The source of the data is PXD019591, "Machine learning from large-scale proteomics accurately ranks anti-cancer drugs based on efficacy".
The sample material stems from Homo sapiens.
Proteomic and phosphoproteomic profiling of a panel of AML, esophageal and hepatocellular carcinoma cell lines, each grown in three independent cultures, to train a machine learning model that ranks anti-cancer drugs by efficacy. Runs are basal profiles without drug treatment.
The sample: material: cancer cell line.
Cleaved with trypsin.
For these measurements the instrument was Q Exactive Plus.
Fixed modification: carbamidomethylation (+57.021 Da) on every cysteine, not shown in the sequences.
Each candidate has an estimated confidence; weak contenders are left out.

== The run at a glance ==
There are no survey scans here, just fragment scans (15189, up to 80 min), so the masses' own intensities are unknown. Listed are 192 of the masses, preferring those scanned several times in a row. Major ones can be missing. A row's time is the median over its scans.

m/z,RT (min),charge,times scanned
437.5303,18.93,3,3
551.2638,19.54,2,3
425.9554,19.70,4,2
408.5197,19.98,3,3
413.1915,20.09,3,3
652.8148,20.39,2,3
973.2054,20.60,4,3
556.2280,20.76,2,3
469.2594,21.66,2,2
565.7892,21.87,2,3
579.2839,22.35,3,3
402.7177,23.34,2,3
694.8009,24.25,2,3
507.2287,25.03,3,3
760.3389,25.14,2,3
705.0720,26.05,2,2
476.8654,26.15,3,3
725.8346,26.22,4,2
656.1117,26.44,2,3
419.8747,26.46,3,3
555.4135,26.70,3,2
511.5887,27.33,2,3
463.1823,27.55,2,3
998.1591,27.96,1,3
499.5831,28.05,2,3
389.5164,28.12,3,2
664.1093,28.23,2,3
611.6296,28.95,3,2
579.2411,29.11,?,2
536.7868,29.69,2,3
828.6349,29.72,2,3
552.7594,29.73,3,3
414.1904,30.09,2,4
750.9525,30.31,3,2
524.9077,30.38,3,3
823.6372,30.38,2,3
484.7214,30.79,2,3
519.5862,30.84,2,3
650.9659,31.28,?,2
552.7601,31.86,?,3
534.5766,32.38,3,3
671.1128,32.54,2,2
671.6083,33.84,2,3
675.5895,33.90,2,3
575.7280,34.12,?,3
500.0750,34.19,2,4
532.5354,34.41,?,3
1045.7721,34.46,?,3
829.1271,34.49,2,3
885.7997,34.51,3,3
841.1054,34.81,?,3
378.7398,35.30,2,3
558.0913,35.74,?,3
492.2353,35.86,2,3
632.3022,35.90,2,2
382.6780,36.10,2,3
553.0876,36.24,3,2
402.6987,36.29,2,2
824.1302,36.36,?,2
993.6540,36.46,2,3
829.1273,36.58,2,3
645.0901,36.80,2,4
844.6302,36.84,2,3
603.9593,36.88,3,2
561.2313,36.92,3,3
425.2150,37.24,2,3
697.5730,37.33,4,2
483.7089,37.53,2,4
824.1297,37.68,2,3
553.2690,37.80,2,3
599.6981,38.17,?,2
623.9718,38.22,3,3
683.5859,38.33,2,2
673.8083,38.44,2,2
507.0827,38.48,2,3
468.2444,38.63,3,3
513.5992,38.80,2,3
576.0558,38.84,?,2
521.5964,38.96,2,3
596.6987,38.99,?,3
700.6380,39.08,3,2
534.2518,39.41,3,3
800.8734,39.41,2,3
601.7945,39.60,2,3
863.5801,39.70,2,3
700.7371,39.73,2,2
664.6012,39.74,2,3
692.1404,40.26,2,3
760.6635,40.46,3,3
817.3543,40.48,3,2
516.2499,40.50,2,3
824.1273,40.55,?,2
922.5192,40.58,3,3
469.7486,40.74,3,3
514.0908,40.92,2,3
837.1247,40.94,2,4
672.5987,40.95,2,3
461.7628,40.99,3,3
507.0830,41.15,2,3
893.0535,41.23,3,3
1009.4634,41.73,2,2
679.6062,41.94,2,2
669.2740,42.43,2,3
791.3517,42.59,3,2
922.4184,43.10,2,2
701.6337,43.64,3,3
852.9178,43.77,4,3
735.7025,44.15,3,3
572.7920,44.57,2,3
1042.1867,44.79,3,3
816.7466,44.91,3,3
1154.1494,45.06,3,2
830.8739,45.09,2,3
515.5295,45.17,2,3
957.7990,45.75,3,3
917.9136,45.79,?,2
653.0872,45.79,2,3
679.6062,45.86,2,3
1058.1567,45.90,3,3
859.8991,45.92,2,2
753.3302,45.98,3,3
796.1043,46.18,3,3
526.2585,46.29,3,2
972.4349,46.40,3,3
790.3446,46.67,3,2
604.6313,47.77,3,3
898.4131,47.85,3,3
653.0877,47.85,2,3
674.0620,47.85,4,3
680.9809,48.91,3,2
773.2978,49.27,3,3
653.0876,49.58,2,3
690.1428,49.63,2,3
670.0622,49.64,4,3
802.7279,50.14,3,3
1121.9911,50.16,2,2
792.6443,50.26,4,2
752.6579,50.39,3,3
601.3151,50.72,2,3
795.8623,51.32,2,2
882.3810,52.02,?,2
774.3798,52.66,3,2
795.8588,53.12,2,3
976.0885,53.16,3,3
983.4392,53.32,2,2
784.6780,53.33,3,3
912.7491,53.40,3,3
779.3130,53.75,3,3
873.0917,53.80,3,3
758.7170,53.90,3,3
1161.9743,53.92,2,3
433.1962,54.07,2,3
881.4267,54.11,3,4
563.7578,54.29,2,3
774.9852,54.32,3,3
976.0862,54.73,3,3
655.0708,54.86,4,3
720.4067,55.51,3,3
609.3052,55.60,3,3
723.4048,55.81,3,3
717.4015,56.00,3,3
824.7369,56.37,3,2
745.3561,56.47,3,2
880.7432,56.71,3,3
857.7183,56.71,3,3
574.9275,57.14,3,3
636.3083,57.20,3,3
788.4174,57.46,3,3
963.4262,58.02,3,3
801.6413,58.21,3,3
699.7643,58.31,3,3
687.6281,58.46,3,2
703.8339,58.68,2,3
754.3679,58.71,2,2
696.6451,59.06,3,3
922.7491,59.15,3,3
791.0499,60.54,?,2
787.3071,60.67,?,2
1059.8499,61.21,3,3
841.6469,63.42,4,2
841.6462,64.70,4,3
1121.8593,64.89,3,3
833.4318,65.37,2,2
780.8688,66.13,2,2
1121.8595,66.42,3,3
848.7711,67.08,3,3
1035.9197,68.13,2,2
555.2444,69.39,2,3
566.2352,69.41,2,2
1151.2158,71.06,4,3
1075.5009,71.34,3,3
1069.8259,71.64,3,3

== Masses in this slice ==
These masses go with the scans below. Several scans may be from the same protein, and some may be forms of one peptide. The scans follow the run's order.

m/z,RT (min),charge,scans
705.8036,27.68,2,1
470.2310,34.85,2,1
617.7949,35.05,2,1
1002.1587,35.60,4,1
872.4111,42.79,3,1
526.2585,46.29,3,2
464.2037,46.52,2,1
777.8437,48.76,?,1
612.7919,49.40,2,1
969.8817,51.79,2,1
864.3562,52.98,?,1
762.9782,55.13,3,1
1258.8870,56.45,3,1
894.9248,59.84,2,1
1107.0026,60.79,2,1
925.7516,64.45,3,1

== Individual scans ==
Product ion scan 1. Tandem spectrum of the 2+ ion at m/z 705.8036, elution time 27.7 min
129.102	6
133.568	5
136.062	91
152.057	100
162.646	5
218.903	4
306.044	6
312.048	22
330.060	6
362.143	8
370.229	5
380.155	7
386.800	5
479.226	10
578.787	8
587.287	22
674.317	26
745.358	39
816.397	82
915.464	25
Interpretation: SS[Phospho]PGSVAASPSGGGGR, probability 70%; S[Phospho]SPGSVAASPSGGGGR, probability 20%
Same sequence; the site is what is uncertain.
From: Oxysterol-binding protein-related protein 10 (OSBPL10, Q9BXB5)
Matched peaks for the leading candidate: [(578.787, "y14^2"), (587.287, "y7"), (674.317, "y8"), (745.358, "y9"), (816.397, "y10"), (915.464, "y11")]

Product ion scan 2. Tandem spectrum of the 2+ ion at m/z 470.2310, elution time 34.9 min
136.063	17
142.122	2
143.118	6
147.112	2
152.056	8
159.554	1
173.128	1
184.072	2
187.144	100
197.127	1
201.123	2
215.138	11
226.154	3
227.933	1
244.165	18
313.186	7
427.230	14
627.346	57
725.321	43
Interpretation: TISINS[Phospho]PK, probability 95%
From: PHD and RING finger domain-containing protein 1 (PHRF1, Q9P1Y6)
Matched peaks: [(147.112, "y1"), (173.128, "internal IS-28"), (187.144, "a2"), (197.127, "b2-18"), (201.123, "internal IS"), (215.138, "b2"), (226.154, "y2-18"), (244.165, "y2"), (313.186, "y3-98"), (427.230, "y4-98"), (627.346, "y6-98"), (725.321, "y6")]

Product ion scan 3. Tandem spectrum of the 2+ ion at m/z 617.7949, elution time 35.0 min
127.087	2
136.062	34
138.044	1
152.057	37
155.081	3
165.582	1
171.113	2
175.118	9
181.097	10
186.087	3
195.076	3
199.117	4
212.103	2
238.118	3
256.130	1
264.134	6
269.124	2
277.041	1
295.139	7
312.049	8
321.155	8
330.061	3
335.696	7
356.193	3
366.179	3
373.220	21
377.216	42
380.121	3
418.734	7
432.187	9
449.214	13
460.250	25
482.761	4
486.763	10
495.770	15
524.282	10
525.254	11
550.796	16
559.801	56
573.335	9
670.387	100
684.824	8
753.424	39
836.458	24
Interpretation: AGGPTT[Phospho]PLSPTR, probability 98%
From: Lamin-B1 (LMNB1, P20700)
Matched peaks: [(127.087, "internal GP-28"), (155.081, "internal GP"), (175.118, "y1"), (186.087, "b3"), (212.103, "internal GGP"), (238.118, "internal GPT-18"), (256.130, "internal GPT"), (335.696, "y6^2"), (356.193, "y3-17"), (366.179, "b5-18"), (373.220, "y3"), (377.216, "y7-98^2"), (380.121, "internal PTT[Phospho]"), (460.250, "y4"), (525.254, "y9^2"), (573.335, "y5"), (670.387, "y6"), (753.424, "y7-98")]

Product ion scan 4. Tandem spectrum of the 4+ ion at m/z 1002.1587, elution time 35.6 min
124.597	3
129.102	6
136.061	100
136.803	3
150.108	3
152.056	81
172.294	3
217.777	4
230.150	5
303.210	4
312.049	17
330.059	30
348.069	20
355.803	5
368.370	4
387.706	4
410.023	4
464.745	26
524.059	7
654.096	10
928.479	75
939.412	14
Interpretation: YVTKPNS[Phospho]DDEDDGDEKEDDEEDKDDVPGPSTGGSLR, probability 25%; Y[Phospho]VTKPNSDDEDDGDEKEDDEEDKDDVPGPSTGGSLR, probability 20%; YVT[Phospho]KPNSDDEDDGDEKEDDEEDKDDVPGPSTGGSLR, probability 15%
Same sequence; the site is what is uncertain.
From: Ubiquitin carboxyl-terminal hydrolase 11 (USP11, P51784), if the peptide is right
Matched peaks for the leading candidate: [(387.706, "y8^2"), (464.745, "y10^2"), (928.479, "y10")]

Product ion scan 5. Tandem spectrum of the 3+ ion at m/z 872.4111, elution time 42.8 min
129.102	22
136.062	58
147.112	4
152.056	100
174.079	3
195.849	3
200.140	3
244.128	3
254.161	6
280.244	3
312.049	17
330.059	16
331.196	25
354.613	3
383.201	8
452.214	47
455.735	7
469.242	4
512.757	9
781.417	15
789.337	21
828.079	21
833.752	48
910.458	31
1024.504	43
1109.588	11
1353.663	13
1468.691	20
Interpretation: RPEPSTLENITDDKYATVSS[Phospho]PSK, probability 55%; RPEPSTLENITDDKYATVS[Phospho]SPSK, probability 15%; RPEPSTLENITDDKY[Phospho]ATVSSPSK, probability 10%; RPEPSTLENITDDKYAT[Phospho]VSSPSK, probability 5%
Same sequence; the site is what is uncertain.
From: OTU domain-containing protein 4 (OTUD4, Q01804)
Matched peaks for the leading candidate: [(129.102, "y1-18"), (147.112, "y1"), (244.128, "y5-98^2"), (254.161, "b2"), (331.196, "y3"), (383.201, "b3"), (455.735, "b8^2"), (512.757, "b9^2"), (781.417, "b7"), (910.458, "b8"), (1024.504, "b9"), (1353.663, "b12"), (1468.691, "b13")]

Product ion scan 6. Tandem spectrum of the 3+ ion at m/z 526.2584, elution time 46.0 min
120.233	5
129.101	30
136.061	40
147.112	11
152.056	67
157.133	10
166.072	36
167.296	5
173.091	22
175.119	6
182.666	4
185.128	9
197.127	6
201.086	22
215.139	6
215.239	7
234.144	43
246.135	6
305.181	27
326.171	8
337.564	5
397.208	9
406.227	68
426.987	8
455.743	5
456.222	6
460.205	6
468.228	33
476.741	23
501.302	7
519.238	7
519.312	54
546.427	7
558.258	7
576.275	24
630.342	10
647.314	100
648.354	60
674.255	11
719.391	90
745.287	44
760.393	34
Interpretation: KTGS[Phospho]YGALAEITASK, probability 55%; KT[Phospho]GSYGALAEITASK, probability 40%
Same sequence; the site is what is uncertain.
From: Protein phosphatase 1 regulatory subunit 12A (PPP1R12A, O14974)
Matched peaks for the leading candidate: [(129.101, "y1-18"), (147.112, "y1"), (157.133, "internal AL-28"), (173.091, "internal TA"), (185.128, "internal AL"), (197.127, "internal IT-18"), (201.086, "internal AE"), (215.139, "internal IT"), (234.144, "y2"), (305.181, "y3"), (406.227, "y4"), (501.302, "y5-18"), (519.312, "y5"), (576.275, "b6-98"), (630.342, "y6-18"), (647.314, "b7-98"), (648.354, "y6"), (674.255, "b6"), (719.391, "y7"), (745.287, "b7"), (760.393, "b8-98")]

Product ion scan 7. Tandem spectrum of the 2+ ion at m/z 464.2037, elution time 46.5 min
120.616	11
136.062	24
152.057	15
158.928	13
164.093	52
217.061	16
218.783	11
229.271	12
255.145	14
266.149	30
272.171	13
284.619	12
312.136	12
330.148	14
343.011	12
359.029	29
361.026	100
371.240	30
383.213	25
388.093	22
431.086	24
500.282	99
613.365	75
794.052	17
Interpretation: S[Phospho]M[Oxidation]LEVPR, probability 99%
From: Pleckstrin homology domain-containing family A member 7 (PLEKHA7, Q6IQ23) (or a close relative)
Matched peaks: [(217.061, "b2-98"), (255.145, "y2-17"), (272.171, "y2"), (330.148, "b3-98"), (371.240, "y3"), (500.282, "y4"), (613.365, "y5")]

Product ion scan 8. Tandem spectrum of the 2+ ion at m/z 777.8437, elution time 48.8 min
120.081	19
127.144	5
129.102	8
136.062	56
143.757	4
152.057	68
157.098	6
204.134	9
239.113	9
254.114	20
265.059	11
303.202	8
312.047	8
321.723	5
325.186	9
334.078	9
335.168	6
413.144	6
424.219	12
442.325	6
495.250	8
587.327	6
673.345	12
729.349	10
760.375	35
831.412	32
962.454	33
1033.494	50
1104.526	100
Interpretation: S[Phospho]PSVAAMASPQLCR, probability 95%
From: Isoform 2 of 3-mercaptopyruvate sulfurtransferase (MPST, P25325-2)
Matched peaks: [(254.114, "b3-98"), (265.059, "b2"), (334.078, "b3-18"), (424.219, "b5-98"), (495.250, "b6-98"), (673.345, "y5"), (760.375, "y6"), (831.412, "y7"), (962.454, "y8"), (1033.494, "y9"), (1104.526, "y10")]

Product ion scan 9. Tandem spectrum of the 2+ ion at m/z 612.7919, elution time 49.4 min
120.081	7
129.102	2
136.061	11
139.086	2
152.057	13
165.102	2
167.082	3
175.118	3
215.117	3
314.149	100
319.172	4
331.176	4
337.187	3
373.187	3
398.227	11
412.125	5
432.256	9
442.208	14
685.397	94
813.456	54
Interpretation: S[Phospho]PFQPGVLGSR, probability 99%
From: Uncharacterized protein KIAA1671 (KIAA1671, Q9BY89)
Matched peaks: [(120.081, "imm F"), (167.082, "b2-98"), (175.118, "y1"), (314.149, "b3-98"), (319.172, "y3"), (373.187, "internal PFQ"), (398.227, "y8-18^2"), (412.125, "b3"), (432.256, "y4"), (442.208, "b4-98"), (685.397, "y7"), (813.456, "y8")]

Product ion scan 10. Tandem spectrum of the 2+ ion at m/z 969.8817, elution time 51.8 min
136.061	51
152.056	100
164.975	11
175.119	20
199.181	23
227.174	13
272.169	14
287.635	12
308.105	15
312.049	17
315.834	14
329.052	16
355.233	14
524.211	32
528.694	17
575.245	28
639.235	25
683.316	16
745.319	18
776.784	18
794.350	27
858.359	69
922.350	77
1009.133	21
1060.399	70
Interpretation: LLQTCFSS[Phospho]PADDSM[Oxidation]DR, probability 70%; LLQTCFS[Phospho]SPADDSM[Oxidation]DR, probability 20%
Same sequence; the site is what is uncertain.
From: Hsp70-binding protein 1 (HSPBP1, Q9NZL4)
Matched peaks for the leading candidate: [(175.119, "y1"), (199.181, "a2"), (227.174, "b2"), (355.233, "b3"), (524.211, "y4"), (639.235, "y5"), (858.359, "y8-64"), (922.350, "y8")]

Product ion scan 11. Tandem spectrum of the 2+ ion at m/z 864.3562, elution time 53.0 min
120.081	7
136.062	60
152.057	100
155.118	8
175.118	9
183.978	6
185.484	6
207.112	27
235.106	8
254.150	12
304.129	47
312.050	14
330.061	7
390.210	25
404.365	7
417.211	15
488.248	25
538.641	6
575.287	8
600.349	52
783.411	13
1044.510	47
Interpretation: SFS[Phospho]LASSSNS[Phospho]PISQR, probability 85%; S[Phospho]FSLASSSNS[Phospho]PISQR, probability 10%
Same sequence; the site is what is uncertain.
From: Oxysterol-binding protein-related protein 11 (OSBPL11, Q9BXB4)
Matched peaks for the leading candidate: [(120.081, "imm F"), (175.118, "y1"), (207.112, "a2"), (235.106, "b2"), (304.129, "b3-98"), (390.210, "y3"), (417.211, "b4-98"), (488.248, "b5-98"), (575.287, "b6-98"), (600.349, "y5"), (783.411, "y7-98"), (1044.510, "y10-98")]

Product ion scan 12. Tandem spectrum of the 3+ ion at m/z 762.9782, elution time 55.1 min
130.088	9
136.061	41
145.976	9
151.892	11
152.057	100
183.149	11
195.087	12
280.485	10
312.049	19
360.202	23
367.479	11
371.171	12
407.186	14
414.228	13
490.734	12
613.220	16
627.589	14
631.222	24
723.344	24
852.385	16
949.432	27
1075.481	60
Interpretation: HGS[Phospho]PTAPICLGS[Phospho]PEFTDQGR, probability 85%
From: Pleckstrin homology domain-containing family A member 7 (PLEKHA7, Q6IQ23)
Matched peaks: [(195.087, "b2"), (360.202, "y3"), (613.220, "b6-18"), (631.222, "b6"), (723.344, "y6"), (852.385, "y7"), (949.432, "y8"), (1075.481, "y10-98")]

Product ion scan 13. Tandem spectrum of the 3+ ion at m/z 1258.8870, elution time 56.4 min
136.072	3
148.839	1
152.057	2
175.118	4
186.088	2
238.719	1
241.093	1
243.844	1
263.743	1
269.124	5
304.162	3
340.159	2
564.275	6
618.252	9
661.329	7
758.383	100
Interpretation: GQPGNAYDGAGQPSAAYLSMSQGAVANANST[Phospho]PPPYER, probability 20%; GQPGNAYDGAGQPSAAYLSMSQGAVANANS[Phospho]TPPPYER, probability 15%; GQPGNAY[Phospho]DGAGQPSAAYLSMSQGAVANANSTPPPYER, probability 5%; GQPGNAYDGAGQPSAAYLSMS[Phospho]QGAVANANSTPPPYER, probability 5%
Same sequence; the site is what is uncertain.
From: RNA-binding protein 14 (RBM14, Q96PK6), if the peptide is right
Matched peaks for the leading candidate: [(175.118, "y1"), (186.088, "b2"), (269.124, "internal PGN"), (304.162, "y2"), (340.159, "b4"), (564.275, "y4"), (618.252, "internal PGNAYD"), (661.329, "y5"), (758.383, "y6")]

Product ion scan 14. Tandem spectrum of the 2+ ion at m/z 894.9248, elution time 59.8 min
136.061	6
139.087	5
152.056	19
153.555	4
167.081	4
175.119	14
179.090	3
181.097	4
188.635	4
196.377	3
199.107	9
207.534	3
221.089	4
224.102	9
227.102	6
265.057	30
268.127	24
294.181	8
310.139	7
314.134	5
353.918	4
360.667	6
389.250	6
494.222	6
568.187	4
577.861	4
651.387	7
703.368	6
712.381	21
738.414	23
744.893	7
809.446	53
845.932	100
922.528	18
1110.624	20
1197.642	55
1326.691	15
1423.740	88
Interpretation: S[Phospho]PTPESSTIASYVTLR, probability 99%
From: Pleckstrin homology domain-containing family A member 5 (PLEKHA5, Q9HAU0)
Matched peaks: [(167.081, "b2-98"), (175.119, "y1"), (181.097, "internal PT-18"), (199.107, "internal PT"), (227.102, "internal PE"), (265.057, "b2"), (268.127, "b3-98"), (314.134, "internal PES"), (389.250, "y3"), (494.222, "b5-98"), (651.387, "y5"), (703.368, "y13-18^2"), (712.381, "y13^2"), (738.414, "y6"), (809.446, "y7"), (845.932, "prec-98^2"), (922.528, "y8"), (1110.624, "y10"), (1197.642, "y11"), (1326.691, "y12"), (1423.740, "y13")]

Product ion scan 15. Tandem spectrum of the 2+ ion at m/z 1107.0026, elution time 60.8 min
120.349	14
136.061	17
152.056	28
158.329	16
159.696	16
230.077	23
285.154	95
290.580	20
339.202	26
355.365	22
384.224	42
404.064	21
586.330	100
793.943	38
Interpretation: GLNVIGASDQS[Phospho]PLQS[Phospho]PSNLR, probability 50%; GLNVIGAS[Phospho]DQSPLQS[Phospho]PSNLR, probability 10%
Same sequence; the site is what is uncertain.
From: Pleckstrin homology domain-containing family A member 5 (PLEKHA5, Q9HAU0), if the peptide is right
Matched peaks for the leading candidate: [(285.154, "b3"), (339.202, "internal PLQ"), (384.224, "b4"), (586.330, "y5")]

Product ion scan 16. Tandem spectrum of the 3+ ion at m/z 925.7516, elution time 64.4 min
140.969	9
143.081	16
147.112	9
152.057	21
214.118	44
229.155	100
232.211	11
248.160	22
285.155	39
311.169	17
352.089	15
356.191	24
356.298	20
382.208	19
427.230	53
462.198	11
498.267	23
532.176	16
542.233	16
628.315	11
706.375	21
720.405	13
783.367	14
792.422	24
Interpretation: AAAAAAAATMALAAPSS[Phospho]PTPES[Phospho]PTM[Oxidation]LTK, probability 35%; AAAAAAAATMALAAPSSPT[Phospho]PES[Phospho]PTM[Oxidation]LTK, probability 20%; AAAAAAAATMALAAPS[Phospho]SPTPES[Phospho]PTM[Oxidation]LTK, probability 10%; AAAAAAAATMALAAPSS[Phospho]PT[Phospho]PESPTM[Oxidation]LTK, probability 5%
Same sequence; the site is what is uncertain.
From: Inner centromere protein (INCENP, Q9NQS7), if the peptide is right
Matched peaks for the leading candidate: [(143.081, "b2"), (147.112, "y1"), (214.118, "b3"), (248.160, "y2"), (285.155, "b4"), (352.089, "internal PSS[Phospho]"), (356.191, "b5"), (427.230, "b6"), (498.267, "b7"), (706.375, "y6")]

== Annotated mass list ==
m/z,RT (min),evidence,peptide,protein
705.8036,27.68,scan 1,SS[Phospho]PGSVAASPSGGGGR (site uncertain),OSBPL10
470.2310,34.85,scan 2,TISINS[Phospho]PK,PHRF1
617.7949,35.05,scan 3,AGGPTT[Phospho]PLSPTR,LMNB1
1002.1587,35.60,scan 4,YVTKPNS[Phospho]DDEDDGDEKEDDEEDKDDVPGPSTGGSLR (only a guess),"USP11, if the peptide is right"
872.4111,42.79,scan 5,RPEPSTLENITDDKYATVSS[Phospho]PSK (site uncertain),OTUD4
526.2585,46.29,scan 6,KTGS[Phospho]YGALAEITASK (site uncertain),PPP1R12A
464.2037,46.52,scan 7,S[Phospho]M[Oxidation]LEVPR,PLEKHA7 (or a close relative)
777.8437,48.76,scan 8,S[Phospho]PSVAAMASPQLCR,MPST
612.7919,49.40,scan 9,S[Phospho]PFQPGVLGSR,KIAA1671
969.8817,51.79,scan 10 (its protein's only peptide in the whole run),LLQTCFSS[Phospho]PADDSM[Oxidation]DR (site uncertain),HSPBP1 (rests on one peptide)
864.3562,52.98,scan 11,SFS[Phospho]LASSSNS[Phospho]PISQR (site uncertain),OSBPL11
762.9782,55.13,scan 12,HGS[Phospho]PTAPICLGS[Phospho]PEFTDQGR,PLEKHA7
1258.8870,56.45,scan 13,GQPGNAYDGAGQPSAAYLSMSQGAVANANST[Phospho]PPPYER (only a guess),"RBM14, if the peptide is right"
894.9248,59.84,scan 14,S[Phospho]PTPESSTIASYVTLR,PLEKHA5
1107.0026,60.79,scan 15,GLNVIGASDQS[Phospho]PLQS[Phospho]PSNLR (only a guess),"PLEKHA5, if the peptide is right"
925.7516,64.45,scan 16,AAAAAAAATMALAAPSS[Phospho]PTPES[Phospho]PTM[Oxidation]LTK (only a guess),"INCENP, if the peptide is right"

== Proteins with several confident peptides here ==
- Scans 7 and 12: 2 peptides of Pleckstrin homology domain-containing family A member 7 (PLEKHA7, Q6IQ23). These scans cover residues 534-553 and 556-562 of its 1121 residues. 1 of the peptides could also come from a close relative.